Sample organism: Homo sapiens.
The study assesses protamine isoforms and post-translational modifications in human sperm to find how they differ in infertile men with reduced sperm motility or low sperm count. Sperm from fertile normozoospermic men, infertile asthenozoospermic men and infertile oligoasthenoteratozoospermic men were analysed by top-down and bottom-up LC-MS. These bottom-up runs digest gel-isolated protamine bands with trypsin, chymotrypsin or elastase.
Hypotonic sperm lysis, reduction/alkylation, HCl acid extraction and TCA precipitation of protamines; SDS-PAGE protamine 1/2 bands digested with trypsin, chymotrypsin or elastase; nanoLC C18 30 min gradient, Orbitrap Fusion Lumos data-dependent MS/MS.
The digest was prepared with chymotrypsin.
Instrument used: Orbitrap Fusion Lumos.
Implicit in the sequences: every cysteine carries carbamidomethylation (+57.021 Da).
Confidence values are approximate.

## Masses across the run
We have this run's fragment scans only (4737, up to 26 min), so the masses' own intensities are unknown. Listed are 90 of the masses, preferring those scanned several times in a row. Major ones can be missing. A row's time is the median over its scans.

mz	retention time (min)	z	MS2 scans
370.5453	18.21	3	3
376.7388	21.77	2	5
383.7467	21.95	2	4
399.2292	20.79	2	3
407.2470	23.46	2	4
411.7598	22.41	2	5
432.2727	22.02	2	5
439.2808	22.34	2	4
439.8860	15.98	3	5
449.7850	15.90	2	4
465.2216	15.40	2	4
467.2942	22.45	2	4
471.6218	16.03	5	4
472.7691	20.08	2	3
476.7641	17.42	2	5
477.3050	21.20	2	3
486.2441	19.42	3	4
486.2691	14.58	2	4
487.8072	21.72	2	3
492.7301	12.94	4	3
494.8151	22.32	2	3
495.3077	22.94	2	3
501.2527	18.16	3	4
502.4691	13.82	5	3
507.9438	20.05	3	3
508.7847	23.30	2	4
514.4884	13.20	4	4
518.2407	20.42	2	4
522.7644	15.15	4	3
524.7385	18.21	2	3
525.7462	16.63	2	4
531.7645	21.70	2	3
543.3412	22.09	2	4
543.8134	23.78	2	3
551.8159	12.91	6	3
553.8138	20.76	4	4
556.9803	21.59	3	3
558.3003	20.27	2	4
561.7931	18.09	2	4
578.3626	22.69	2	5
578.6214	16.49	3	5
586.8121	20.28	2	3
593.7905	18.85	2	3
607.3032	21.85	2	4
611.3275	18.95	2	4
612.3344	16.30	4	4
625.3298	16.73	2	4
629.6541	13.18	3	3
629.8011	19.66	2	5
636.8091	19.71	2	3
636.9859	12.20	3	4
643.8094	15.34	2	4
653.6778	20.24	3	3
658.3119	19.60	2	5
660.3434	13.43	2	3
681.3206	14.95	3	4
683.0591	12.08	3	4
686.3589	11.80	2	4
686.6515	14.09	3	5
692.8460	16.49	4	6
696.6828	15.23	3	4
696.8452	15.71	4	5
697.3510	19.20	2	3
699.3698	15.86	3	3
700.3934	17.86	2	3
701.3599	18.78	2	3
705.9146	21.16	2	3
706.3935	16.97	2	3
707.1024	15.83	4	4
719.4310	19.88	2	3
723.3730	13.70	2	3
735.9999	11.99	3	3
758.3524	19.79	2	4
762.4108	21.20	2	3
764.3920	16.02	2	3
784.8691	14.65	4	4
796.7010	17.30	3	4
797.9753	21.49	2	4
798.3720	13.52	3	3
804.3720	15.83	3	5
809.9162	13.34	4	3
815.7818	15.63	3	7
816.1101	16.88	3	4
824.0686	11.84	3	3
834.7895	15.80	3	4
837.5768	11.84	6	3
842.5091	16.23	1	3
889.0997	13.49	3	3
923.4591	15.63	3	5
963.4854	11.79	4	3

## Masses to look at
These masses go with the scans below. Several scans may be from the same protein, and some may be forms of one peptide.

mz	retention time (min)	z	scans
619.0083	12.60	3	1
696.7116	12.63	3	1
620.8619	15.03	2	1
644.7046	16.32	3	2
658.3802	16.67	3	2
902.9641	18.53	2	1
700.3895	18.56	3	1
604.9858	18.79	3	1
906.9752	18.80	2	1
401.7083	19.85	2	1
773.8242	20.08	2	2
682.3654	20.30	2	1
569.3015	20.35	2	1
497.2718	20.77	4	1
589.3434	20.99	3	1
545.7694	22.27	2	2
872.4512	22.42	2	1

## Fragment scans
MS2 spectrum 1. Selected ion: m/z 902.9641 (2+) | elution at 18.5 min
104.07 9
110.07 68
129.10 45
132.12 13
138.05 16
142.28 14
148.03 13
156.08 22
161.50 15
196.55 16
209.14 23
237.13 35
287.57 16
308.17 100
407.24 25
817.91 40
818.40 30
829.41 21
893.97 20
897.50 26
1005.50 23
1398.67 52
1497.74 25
Interpretation: GLHVNEEEQERPVGVL, 0.90
From: Cilia- and flagella-associated protein 90 (CFAP90, A4QMS7)
Annotation: 110.07 = imm. H | 209.14 = internal-HV-CO | 237.13 = internal-HV | 308.17 = b3 | 407.24 = b4 | 817.91 = y14²⁺ | 897.50 = y8 | 1398.67 = y12 | 1497.74 = y13

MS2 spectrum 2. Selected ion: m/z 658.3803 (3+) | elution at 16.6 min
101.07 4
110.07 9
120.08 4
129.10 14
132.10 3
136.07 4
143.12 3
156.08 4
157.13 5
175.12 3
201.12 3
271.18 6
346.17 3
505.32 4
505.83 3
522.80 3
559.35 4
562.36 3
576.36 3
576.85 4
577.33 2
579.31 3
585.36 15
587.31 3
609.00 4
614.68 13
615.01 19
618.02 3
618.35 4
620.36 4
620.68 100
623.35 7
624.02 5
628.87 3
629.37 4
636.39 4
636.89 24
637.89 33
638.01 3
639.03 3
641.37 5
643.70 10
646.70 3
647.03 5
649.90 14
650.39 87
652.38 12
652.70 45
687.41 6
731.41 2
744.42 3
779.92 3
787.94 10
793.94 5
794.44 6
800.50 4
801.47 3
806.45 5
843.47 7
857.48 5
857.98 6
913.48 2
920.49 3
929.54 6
Interpretation: NKRSTITSREIQTAVRL, 0.99
From: Histone H2B type 1-L (H2BC13, Q99880) (or a close relative)
Annotation: 101.07 = imm. Q | 132.10 = y1 | 271.18 = y2-NH3 | 522.80 = b9²⁺ | 559.35 = y5 | 587.31 = b10²⁺ | 652.38 = precursor-H2O³⁺ | 652.70 = precursor-NH3³⁺ | 687.41 = y6 | 744.42 = y13²⁺ | 787.94 = y14²⁺ | 793.94 = b14²⁺ | 794.44 = b14²⁺ iso1 | 800.50 = y7 | 801.47 = b7 | 843.47 = b15²⁺ | 857.48 = y15-NH3²⁺ | 857.98 = y15-NH3²⁺ iso1 | 929.54 = y8

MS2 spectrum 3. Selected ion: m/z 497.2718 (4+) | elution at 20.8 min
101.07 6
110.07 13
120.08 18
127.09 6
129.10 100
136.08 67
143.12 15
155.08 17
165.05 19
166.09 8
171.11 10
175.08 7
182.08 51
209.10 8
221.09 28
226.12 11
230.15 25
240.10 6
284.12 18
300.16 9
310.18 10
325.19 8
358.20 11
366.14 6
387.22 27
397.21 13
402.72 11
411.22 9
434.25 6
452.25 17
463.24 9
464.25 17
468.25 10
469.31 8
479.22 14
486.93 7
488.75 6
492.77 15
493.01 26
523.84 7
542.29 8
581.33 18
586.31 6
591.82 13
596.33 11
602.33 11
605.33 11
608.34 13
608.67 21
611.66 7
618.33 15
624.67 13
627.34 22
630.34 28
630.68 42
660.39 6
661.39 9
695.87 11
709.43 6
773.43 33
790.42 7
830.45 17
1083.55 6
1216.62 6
Interpretation: PGELAKHAVSEGTKAVTKY, 0.99
From: Histone H2B type 1-A (H2BC1, Q96A08) (or a close relative)
Annotation: 110.07 = imm. H | 127.09 = a2 | 136.08 = imm. Y | 143.12 = internal-AV-CO | 155.08 = b2 | 171.11 = internal-AV | 182.08 = y1 | 209.10 = internal-HA | 230.15 = internal-TK | 284.12 = b3 | 300.16 = internal-GEL | 310.18 = y2 | 358.20 = b7-H2O²⁺ | 397.21 = b4 | 402.72 = b8²⁺ | 411.22 = y3 | 434.25 = y8²⁺ | 452.25 = b9²⁺ | 464.25 = y13³⁺ | 468.25 = b5 | 492.77 = precursor-H2O⁴⁺ | 493.01 = precursor-NH3⁴⁺ | 542.29 = y10²⁺ | 581.33 = y5 | 591.82 = y11²⁺ | 596.33 = b6 | 602.33 = b18³⁺ | 618.33 = y12-H2O²⁺ | 627.34 = y12²⁺ | 630.34 = y18³⁺ | 630.68 = y18³⁺ iso1 | 695.87 = y13²⁺ | 709.43 = y6 | 830.45 = b17-NH3²⁺ | 1083.55 = y10

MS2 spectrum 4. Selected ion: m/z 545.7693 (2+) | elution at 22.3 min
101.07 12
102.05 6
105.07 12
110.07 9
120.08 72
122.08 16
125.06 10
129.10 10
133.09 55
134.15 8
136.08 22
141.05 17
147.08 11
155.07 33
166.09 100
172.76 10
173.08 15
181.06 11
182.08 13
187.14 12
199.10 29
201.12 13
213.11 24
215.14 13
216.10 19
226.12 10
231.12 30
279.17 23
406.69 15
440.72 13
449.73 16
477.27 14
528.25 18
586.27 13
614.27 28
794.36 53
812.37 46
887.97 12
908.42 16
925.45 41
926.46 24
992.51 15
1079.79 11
Interpretation: SQGGHFPTIF, 0.80
From: Ciliary microtubule inner protein 2C (CIMIP2C, A6NJV1), if the peptide is right
Annotation: 101.07 = imm. Q | 110.07 = imm. H | 120.08 = imm. F | 166.09 = y1 | 187.14 = internal-TI-CO | 215.14 = internal-TI | 216.10 = b2 | 279.17 = y2 | 406.69 = b8²⁺ | 477.27 = y4 | 586.27 = a6 | 614.27 = b6 | 794.36 = b8-H2O | 812.37 = b8 | 908.42 = b9-NH3 | 925.45 = b9

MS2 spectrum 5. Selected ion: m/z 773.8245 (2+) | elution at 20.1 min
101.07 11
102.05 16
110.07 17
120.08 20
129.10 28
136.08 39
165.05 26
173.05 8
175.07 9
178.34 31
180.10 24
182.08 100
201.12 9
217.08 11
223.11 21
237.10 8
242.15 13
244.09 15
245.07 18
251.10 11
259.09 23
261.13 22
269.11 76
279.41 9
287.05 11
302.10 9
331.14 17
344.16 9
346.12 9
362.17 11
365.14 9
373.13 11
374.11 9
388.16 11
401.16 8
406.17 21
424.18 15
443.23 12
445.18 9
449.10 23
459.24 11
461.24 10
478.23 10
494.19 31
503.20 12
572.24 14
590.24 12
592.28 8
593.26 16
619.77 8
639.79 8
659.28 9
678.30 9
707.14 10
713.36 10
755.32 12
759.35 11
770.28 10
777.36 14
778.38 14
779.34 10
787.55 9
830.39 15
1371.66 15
Interpretation: IM(+15.99)TVGCVAGDEESY, 0.99
From: Creatine kinase M-type (CKM, P06732) (or a close relative)
Annotation: 102.05 = imm. E | 136.08 = imm. Y | 182.08 = y1 | 244.09 = internal-AGD | 251.10 = y2-H2O | 261.13 = b2 | 269.11 = y2 | 302.10 = internal-GDE | 331.14 = internal-CVA | 344.16 = b3-H2O | 346.12 = internal-EES | 362.17 = b3 | 373.13 = internal-AGDE | 388.16 = internal-GCVA | 443.23 = b4-H2O | 461.24 = b4 | 678.30 = b6 | 713.36 = b7-CH4SO | 759.35 = b7-H2O | 770.28 = y7 | 777.36 = b7 | 830.39 = b8-H2O

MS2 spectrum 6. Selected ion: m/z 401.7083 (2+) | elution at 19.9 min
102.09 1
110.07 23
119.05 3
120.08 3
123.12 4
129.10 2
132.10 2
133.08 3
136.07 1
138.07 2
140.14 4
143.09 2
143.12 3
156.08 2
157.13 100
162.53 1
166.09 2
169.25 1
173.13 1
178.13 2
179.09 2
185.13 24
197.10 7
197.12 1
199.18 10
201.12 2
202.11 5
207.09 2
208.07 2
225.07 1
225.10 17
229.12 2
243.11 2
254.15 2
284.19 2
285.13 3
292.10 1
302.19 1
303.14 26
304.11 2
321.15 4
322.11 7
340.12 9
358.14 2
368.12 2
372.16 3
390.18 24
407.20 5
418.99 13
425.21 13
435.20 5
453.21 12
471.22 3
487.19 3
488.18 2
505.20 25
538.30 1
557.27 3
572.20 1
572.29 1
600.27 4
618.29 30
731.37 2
Interpretation: AILDFSH, 0.85 or ALIDSHF, 0.05
Another sequence also explains some of the peaks.
Annotation for the first candidate: 110.07 = imm. H | 120.08 = imm. F | 138.07 = y1-H2O | 156.08 = y1 | 157.13 = a2 | 185.13 = b2 | 201.12 = internal-LD-CO | 225.10 = y2-H2O | 229.12 = internal-LD | 243.11 = y2 | 372.16 = y3-H2O | 390.18 = y3 | 487.19 = y4-H2O | 505.20 = y4 | 600.27 = y5-H2O | 618.29 = y5 | 731.37 = y6

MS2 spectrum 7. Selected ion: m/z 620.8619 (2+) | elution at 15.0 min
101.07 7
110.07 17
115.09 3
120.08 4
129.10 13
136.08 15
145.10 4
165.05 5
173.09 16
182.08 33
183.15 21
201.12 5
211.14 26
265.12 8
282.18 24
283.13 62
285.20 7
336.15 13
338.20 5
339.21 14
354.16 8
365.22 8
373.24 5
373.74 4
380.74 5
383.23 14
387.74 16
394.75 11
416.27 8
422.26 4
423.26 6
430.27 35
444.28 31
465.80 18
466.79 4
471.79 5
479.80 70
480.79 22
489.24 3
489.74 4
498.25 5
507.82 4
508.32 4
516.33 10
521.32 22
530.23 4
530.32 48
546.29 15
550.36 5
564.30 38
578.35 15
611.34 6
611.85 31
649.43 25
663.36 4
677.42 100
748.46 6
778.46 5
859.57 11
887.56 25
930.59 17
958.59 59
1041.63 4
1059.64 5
Interpretation: RKHGVVPLATY, 0.99
From: Large ribosomal subunit protein eL21 (RPL21, P46778)
Annotation: 110.07 = imm. H | 136.08 = imm. Y | 145.10 = internal-AT-CO | 173.09 = internal-AT | 182.08 = y1 | 183.15 = internal-PL-CO | 211.14 = internal-PL | 265.12 = y2-H2O | 282.18 = internal-PLA | 283.13 = y2 | 285.20 = b2 | 336.15 = y3-H2O | 339.21 = b6²⁺ | 354.16 = y3 | 383.23 = internal-PLAT | 387.74 = b7²⁺ | 422.26 = b3 | 444.28 = b8²⁺ | 479.80 = b9²⁺ | 521.32 = b10-H2O²⁺ | 530.32 = b10²⁺ | 546.29 = y5-H2O | 550.36 = a5 | 564.30 = y5 | 578.35 = b5 | 611.85 = precursor-H2O²⁺ | 649.43 = a6 | 677.42 = b6 | 887.56 = b8 | 930.59 = a9 | 958.59 = b9 | 1041.63 = b10-H2O | 1059.64 = b10

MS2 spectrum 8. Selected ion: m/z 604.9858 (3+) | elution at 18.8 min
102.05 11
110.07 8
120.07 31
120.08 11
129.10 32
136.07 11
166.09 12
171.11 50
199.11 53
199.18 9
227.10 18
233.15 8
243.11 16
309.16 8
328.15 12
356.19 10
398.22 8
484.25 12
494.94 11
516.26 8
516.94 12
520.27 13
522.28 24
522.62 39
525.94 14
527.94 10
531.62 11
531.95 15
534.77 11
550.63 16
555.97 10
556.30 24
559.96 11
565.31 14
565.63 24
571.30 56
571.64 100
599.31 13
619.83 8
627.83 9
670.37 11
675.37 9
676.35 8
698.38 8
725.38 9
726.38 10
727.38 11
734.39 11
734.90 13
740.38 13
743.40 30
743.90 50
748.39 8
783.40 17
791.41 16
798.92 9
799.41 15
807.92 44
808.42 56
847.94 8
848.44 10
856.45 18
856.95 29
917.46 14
Interpretation: TPEGERLIGDAAKNQLT, 0.99
From: Endoplasmic reticulum chaperone BiP (HSPA5, P11021)
Annotation: 102.05 = y1-H2O | 120.07 = y1 | 171.11 = a2 | 199.11 = b2 | 233.15 = y2 | 328.15 = b3 | 356.19 = internal-NQL | 534.77 = b10²⁺ | 571.30 = y16³⁺ | 571.64 = y16³⁺ iso1 | 599.31 = precursor-NH3³⁺ | 734.39 = y14-H2O²⁺ | 734.90 = y14-NH3²⁺ | 743.40 = y14²⁺ | 743.90 = y14²⁺ iso1 | 783.40 = b7 | 798.92 = y15-H2O²⁺ | 799.41 = y15-NH3²⁺ | 807.92 = y15²⁺ | 808.42 = y15²⁺ iso1 | 847.94 = y16-NH3²⁺ | 848.44 = y16-NH3²⁺ iso1 | 856.45 = y16²⁺ | 856.95 = y16²⁺ iso1 | 917.46 = y9

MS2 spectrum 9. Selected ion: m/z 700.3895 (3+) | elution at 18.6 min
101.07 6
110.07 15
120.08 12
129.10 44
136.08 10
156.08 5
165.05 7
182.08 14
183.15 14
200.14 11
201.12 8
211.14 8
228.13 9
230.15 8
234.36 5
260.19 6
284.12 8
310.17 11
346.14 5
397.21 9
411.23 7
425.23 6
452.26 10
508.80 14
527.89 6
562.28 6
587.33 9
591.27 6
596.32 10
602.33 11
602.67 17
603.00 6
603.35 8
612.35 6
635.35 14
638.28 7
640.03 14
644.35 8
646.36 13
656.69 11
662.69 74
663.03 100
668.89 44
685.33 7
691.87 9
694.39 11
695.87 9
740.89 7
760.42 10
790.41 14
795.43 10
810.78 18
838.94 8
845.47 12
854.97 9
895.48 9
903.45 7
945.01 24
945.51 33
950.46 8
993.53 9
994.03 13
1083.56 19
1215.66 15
Against scan 3, this peptide measures about 113.09 Da heavier. Recurring here: that scan's y1, y2, y3 and y10. Shifted by that mass, divided by the ion's charge: that scan's b3 to 397.21 (b4 here), b9²⁺ to 508.80 (b10²⁺ here).
Interpretation: LPGELAKHAVSEGTKAVTKY, 0.90
From: Histone H2B type 1-A (H2BC1, Q96A08) (or a close relative)
Annotation: 110.07 = imm. H | 136.08 = imm. Y | 182.08 = y1 | 183.15 = a2 | 211.14 = b2 | 284.12 = internal-PGE | 310.17 = y2 | 397.21 = b4 | 411.23 = y3 | 508.80 = b10²⁺ | 662.69 = y19³⁺ | 663.03 = y19³⁺ iso1 | 694.39 = precursor-H2O³⁺ | 695.87 = b14²⁺ | 795.43 = b16²⁺ | 895.48 = b18²⁺ | 945.01 = y18²⁺ | 945.51 = y18²⁺ iso1 | 993.53 = y19²⁺ | 994.03 = y19²⁺ iso1 | 1083.56 = y10

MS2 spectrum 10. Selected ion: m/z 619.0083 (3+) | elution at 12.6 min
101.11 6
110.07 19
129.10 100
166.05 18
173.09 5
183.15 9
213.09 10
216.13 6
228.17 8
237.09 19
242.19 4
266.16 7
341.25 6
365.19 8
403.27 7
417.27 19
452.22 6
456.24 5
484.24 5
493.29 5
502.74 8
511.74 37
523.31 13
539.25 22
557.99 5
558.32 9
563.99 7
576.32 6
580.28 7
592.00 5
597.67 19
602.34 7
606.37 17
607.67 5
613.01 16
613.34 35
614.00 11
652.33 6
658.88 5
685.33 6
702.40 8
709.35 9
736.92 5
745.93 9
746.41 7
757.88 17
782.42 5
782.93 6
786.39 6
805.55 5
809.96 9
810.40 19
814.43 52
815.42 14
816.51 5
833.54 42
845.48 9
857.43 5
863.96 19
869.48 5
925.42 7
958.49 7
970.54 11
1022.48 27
Interpretation: KVLKQVHPDTGISSKAM(+15.99), 0.99
From: Histone H2B type 1-A (H2BC1, Q96A08) (or a close relative)
Annotation: 101.11 = a1 | 110.07 = imm. H | 166.05 = y1 | 173.09 = y2-CH4SO | 213.09 = internal-PD | 216.13 = internal-SK | 228.17 = b2 | 237.09 = y2 | 242.19 = internal-LK | 341.25 = b3 | 365.19 = y3 | 417.27 = b7²⁺ | 452.22 = y4 | 484.24 = internal-PDTGI | 493.29 = internal-KQVH | 502.74 = y10-H2O²⁺ | 511.74 = y10²⁺ | 523.31 = b9²⁺ | 539.25 = y5 | 580.28 = y11²⁺ | 597.67 = precursor-CH4SO³⁺ | 602.34 = b11²⁺ | 613.01 = precursor-H2O³⁺ | 613.34 = precursor-NH3³⁺ | 652.33 = y6 | 658.88 = b12²⁺ | 685.33 = y13-NH3²⁺ | 702.40 = b13²⁺ | 709.35 = y7 | 736.92 = b14-H2O²⁺ | 745.93 = b14²⁺ | 757.88 = y14²⁺ | 782.42 = y15-CH4SO²⁺ | 782.93 = y15-CH4SO²⁺ iso1 | 809.96 = b15²⁺ | 810.40 = y8 | 814.43 = y15²⁺ | 816.51 = b7-NH3 | 833.54 = b7 | 845.48 = b16²⁺ | 863.96 = y16²⁺ | 925.42 = y9 | 958.49 = y10-CH4SO | 1022.48 = y10

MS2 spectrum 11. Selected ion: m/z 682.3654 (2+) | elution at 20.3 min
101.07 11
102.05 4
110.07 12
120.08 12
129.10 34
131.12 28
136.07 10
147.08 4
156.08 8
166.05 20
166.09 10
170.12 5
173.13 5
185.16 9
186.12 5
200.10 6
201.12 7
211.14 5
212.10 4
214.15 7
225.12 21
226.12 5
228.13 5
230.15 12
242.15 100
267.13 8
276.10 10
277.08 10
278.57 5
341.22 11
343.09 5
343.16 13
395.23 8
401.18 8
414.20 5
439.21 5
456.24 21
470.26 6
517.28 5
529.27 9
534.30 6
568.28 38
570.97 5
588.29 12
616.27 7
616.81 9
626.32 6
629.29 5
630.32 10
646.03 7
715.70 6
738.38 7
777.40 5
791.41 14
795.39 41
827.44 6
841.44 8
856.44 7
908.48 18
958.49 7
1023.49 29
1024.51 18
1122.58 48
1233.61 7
Interpretation: IQVDIGGGQTKTF, 0.99
From: Endoplasmic reticulum chaperone BiP (HSPA5, P11021)
Annotation: 101.07 = imm. Q | 120.08 = imm. F | 166.09 = y1 | 214.15 = a2 | 225.12 = b2-NH3 | 228.13 = internal-QV | 230.15 = internal-TK | 242.15 = b2 | 267.13 = y2 | 341.22 = b3 | 343.16 = internal-QVD | 395.23 = y3 | 439.21 = b4-NH3 | 456.24 = b4 | 616.81 = y12-H2O²⁺ | 738.38 = y7 | 795.39 = y8 | 908.48 = y9 | 1023.49 = y10 | 1122.58 = y11 | 1233.61 = y12-NH3

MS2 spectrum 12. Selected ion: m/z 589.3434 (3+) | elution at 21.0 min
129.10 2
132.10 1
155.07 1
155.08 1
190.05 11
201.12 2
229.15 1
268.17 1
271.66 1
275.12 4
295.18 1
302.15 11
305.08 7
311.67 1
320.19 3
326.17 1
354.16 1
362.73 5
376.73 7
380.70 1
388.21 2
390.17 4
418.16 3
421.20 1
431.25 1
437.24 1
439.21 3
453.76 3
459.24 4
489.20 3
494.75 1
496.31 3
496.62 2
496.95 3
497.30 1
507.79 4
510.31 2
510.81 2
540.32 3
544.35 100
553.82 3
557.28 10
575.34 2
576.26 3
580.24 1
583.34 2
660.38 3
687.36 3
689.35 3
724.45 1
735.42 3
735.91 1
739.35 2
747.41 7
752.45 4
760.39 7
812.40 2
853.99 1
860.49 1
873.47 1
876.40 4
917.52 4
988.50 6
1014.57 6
Interpretation: RRASAPLPGLSAPGRLF, 0.99
From: Heat shock protein beta-6 (HSPB6, O14558)
Annotation: 271.66 = b5²⁺ | 295.18 = y5²⁺ | 311.67 = b6-NH3²⁺ | 320.19 = b6²⁺ | 376.73 = b7²⁺ | 453.76 = b9²⁺ | 507.79 = y10²⁺ | 510.31 = b10²⁺ | 510.81 = b10²⁺ iso1 | 553.82 = b11²⁺ | 583.34 = precursor-H2O³⁺ | 660.38 = y6 | 724.45 = a7 | 735.42 = b7-NH3 | 735.91 = b15-NH3²⁺ | 747.41 = y7 | 752.45 = b7 | 860.49 = y8 | 917.52 = y9 | 1014.57 = y10

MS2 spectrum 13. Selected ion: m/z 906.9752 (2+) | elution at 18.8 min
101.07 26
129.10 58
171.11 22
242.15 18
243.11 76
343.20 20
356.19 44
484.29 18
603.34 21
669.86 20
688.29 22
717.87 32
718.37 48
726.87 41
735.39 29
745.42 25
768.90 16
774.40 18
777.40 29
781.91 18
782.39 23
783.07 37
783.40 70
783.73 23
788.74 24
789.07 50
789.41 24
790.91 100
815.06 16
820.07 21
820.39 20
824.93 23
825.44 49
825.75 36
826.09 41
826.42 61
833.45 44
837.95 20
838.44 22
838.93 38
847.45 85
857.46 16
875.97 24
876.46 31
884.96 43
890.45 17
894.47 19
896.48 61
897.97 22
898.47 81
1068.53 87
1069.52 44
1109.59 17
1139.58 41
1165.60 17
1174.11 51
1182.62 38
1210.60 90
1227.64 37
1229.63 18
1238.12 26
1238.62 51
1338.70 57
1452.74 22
Interpretation: TPEGERLIGDAAKNQLT, 0.99
From: Endoplasmic reticulum chaperone BiP (HSPA5, P11021)
Annotation: 101.07 = imm. Q | 171.11 = a2 | 242.15 = internal-QL | 243.11 = internal-NQ | 343.20 = y3-H2O | 356.19 = internal-NQL | 484.29 = internal-KNQL | 603.34 = y5 | 669.86 = b13²⁺ | 717.87 = b14-H2O²⁺ | 718.37 = b14-NH3²⁺ | 726.87 = b14²⁺ | 745.42 = y7 | 781.91 = b15-H2O²⁺ | 782.39 = b15-NH3²⁺ | 783.40 = b7 | 790.91 = b15²⁺ | 838.44 = b16-H2O²⁺ | 838.93 = b16-NH3²⁺ | 847.45 = b16²⁺ | 896.48 = b8 | 897.97 = precursor-H2O²⁺ | 898.47 = precursor-NH3²⁺ | 1068.53 = b10 | 1139.58 = b11 | 1210.60 = b12 | 1338.70 = b13 | 1452.74 = b14

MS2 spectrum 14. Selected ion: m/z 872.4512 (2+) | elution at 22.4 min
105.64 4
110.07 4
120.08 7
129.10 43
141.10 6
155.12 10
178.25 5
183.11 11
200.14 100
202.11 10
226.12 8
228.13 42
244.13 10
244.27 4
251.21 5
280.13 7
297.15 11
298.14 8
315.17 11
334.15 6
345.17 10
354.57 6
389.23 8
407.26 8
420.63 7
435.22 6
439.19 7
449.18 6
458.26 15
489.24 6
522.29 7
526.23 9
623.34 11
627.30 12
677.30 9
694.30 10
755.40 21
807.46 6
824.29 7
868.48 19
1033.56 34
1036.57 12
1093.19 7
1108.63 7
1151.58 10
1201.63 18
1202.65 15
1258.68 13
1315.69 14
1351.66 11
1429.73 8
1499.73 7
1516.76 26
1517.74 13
Interpretation: NISNGGPAPEAITDKIF, 0.99
From: Phosphoglucomutase-1 (PGM1, P36871)
Annotation: 120.08 = imm. F | 200.14 = a2 | 226.12 = internal-GPA | 228.13 = b2 | 244.13 = internal-DK | 297.15 = b3-H2O | 298.14 = b3-NH3 | 315.17 = b3 | 345.17 = internal-TDK | 407.26 = y3 | 458.26 = internal-ITDK | 522.29 = y4 | 526.23 = b6-NH3 | 623.34 = y5 | 627.30 = internal-PEAITD | 694.30 = b8-NH3 | 807.46 = y7 | 1033.56 = y9 | 1201.63 = y11 | 1258.68 = y12 | 1315.69 = y13 | 1429.73 = y14 | 1499.73 = y15-NH3 | 1516.76 = y15

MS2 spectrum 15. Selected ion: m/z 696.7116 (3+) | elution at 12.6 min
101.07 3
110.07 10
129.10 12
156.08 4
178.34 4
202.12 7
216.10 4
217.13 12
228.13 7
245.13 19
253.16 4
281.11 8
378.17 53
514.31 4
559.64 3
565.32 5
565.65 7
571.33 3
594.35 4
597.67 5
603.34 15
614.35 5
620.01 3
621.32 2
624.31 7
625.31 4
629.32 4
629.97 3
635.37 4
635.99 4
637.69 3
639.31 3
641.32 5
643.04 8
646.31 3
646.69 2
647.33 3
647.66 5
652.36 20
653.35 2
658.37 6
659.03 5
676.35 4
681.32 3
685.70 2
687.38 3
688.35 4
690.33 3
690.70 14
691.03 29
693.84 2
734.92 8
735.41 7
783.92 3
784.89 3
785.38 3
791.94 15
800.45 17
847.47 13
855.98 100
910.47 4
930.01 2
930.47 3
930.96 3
Interpretation: LRKSEKERIEAQNKPFD, 0.90
From: Myosin-8 (MYH8, P13535) (or a close relative)
Annotation: 101.07 = imm. Q | 217.13 = internal-PF-CO | 245.13 = internal-PF | 253.16 = b2-NH3 | 281.11 = y2 | 378.17 = y3 | 514.31 = b8²⁺ | 614.35 = b5 | 635.37 = b10²⁺ | 690.70 = precursor-H2O³⁺ | 691.03 = precursor-NH3³⁺ | 734.92 = b12²⁺ | 791.94 = b13²⁺ | 847.47 = b14-NH3²⁺ | 855.98 = b14²⁺

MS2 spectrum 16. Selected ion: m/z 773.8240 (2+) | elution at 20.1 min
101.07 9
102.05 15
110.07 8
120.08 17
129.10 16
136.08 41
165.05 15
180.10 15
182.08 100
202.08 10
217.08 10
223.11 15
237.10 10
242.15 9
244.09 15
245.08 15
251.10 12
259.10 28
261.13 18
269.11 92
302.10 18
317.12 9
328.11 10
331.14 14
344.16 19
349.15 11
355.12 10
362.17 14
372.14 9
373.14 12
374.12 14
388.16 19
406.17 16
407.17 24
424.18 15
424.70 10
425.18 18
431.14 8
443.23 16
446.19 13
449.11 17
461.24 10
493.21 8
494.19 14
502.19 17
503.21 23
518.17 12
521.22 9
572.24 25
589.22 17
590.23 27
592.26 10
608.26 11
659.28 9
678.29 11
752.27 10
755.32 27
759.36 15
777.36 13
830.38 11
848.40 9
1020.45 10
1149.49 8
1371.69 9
The same precursor as scan 5 and at about the same time. Recurring here: that scan's b2, b3, b4, b6, b7, y1 and y2.
Interpretation: IM(+15.99)TVGCVAGDEESY, 0.99
From: Creatine kinase M-type (CKM, P06732) (or a close relative)
Annotation: 102.05 = imm. E | 136.08 = imm. Y | 182.08 = y1 | 244.09 = internal-AGD | 251.10 = y2-H2O | 261.13 = b2 | 269.11 = y2 | 302.10 = internal-GDE | 344.16 = b3-H2O | 362.17 = b3 | 374.12 = internal-DEE | 388.16 = internal-GCVA | 431.14 = internal-GDEE | 443.23 = b4-H2O | 461.24 = b4 | 678.29 = b6 | 752.27 = y7-H2O | 759.36 = b7-H2O | 777.36 = b7 | 830.38 = b8-H2O | 848.40 = b8 | 1020.45 = b10 | 1149.49 = b11

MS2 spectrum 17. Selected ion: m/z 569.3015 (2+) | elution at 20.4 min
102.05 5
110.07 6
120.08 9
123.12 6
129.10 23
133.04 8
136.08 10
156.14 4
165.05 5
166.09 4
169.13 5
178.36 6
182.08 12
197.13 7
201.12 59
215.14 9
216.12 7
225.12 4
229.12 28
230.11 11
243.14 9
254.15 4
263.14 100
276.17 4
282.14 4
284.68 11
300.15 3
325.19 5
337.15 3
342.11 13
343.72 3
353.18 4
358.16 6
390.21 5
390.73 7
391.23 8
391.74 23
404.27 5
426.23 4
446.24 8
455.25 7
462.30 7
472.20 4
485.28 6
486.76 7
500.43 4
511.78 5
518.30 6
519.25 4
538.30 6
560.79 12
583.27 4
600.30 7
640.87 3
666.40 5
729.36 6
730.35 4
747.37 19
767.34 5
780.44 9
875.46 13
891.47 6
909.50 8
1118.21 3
Interpretation: DLENKFKPF, 0.99
From: Phosphoglucomutase-1 (PGM1, P36871) (or a close relative)
Annotation: 102.05 = imm. E | 120.08 = imm. F | 166.09 = y1 | 201.12 = a2 | 229.12 = b2 | 263.14 = y2 | 276.17 = internal-KF | 325.19 = y5-NH3²⁺ | 358.16 = b3 | 390.21 = internal-NKF | 390.73 = y6²⁺ | 391.23 = y3 | 404.27 = internal-KFK | 446.24 = y7-H2O²⁺ | 455.25 = y7²⁺ | 472.20 = b4 | 486.76 = b8²⁺ | 511.78 = y8²⁺ | 519.25 = internal-ENKF | 538.30 = y4 | 560.79 = precursor-NH3²⁺ | 583.27 = b5-NH3 | 600.30 = b5 | 666.40 = y5 | 729.36 = b6-H2O | 730.35 = b6-NH3 | 747.37 = b6 | 780.44 = y6 | 875.46 = b7 | 891.47 = y7-H2O | 909.50 = y7

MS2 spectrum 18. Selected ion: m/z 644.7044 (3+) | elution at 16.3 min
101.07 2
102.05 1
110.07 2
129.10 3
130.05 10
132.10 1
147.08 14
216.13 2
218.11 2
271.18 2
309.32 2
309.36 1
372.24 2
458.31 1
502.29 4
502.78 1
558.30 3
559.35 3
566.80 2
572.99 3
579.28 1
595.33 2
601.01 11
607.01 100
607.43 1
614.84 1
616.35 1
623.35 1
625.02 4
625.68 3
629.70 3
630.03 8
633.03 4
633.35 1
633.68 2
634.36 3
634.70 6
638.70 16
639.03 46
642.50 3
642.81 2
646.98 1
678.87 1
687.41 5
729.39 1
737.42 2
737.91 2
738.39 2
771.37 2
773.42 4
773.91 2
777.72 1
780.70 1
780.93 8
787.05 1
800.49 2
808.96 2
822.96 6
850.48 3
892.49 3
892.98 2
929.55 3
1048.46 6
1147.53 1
Interpretation: SKRSTISSREIQTAVRL, 0.99
From: Histone H2B type 1-A (H2BC1, Q96A08)
Annotation: 101.07 = imm. Q | 102.05 = imm. E | 132.10 = y1 | 216.13 = b2 | 271.18 = y2-NH3 | 372.24 = b3 | 458.31 = y4 | 502.29 = b9²⁺ | 558.30 = b10-NH3²⁺ | 559.35 = y5 | 566.80 = b10²⁺ | 572.99 = y15³⁺ | 614.84 = b11-NH3²⁺ | 623.35 = b11²⁺ | 638.70 = precursor-H2O³⁺ | 639.03 = precursor-NH3³⁺ | 678.87 = b12-NH3²⁺ | 687.41 = y6 | 729.39 = b13-NH3²⁺ | 737.42 = y13²⁺ | 737.91 = b13²⁺ | 773.42 = b14²⁺ | 780.93 = y14²⁺ | 800.49 = y7 | 822.96 = b15²⁺ | 850.48 = y15-NH3²⁺ | 892.49 = b16-NH3²⁺ | 929.55 = y8

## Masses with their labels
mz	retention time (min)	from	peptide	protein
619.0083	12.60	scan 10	KVLKQVHPDTGISSKAM(+15.99)	H2BC1 (or a close relative)
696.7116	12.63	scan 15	LRKSEKERIEAQNKPFD	MYH8 (or a close relative)
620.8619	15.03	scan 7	RKHGVVPLATY	RPL21
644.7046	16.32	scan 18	SKRSTISSREIQTAVRL	H2BC1
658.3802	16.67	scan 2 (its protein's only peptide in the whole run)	NKRSTITSREIQTAVRL	H2BC13 (or a close relative) (rests on one peptide)
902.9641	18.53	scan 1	GLHVNEEEQERPVGVL	CFAP90
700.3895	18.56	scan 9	LPGELAKHAVSEGTKAVTKY	H2BC1 (or a close relative)
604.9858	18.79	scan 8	TPEGERLIGDAAKNQLT	HSPA5
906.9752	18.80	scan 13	TPEGERLIGDAAKNQLT	HSPA5
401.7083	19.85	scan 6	AILDFSH	-
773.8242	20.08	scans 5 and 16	IM(+15.99)TVGCVAGDEESY	CKM (or a close relative)
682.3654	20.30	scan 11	IQVDIGGGQTKTF	HSPA5
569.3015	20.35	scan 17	DLENKFKPF	PGM1 (or a close relative)
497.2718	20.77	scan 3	PGELAKHAVSEGTKAVTKY	H2BC1 (or a close relative)
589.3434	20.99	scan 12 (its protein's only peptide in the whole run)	RRASAPLPGLSAPGRLF	HSPB6 (rests on one peptide)
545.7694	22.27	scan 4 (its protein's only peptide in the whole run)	SQGGHFPTIF (uncertain)	CIMIP2C, if the peptide is right (rests on one peptide)
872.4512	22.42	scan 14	NISNGGPAPEAITDKIF	PGM1

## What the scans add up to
- Scans 3, 9, 10 and 18: 4 peptides of Histone H2B type 1-A (H2BC1, Q96A08). These scans cover residues 45-61, 86-102 and 104-123 of its 127 residues. 3 of the peptides could also come from a close relative.
- Scans 8, 11 and 13: 2 peptides of Endoplasmic reticulum chaperone BiP (HSPA5, P11021). These scans cover residues 69-85 and 128-140 of its 654 residues.
- Scans 14 and 17: 2 peptides of Phosphoglucomutase-1 (PGM1, P36871). These scans cover residues 132-148 and 176-184 of its 562 residues. 1 of the peptides could also come from a close relative.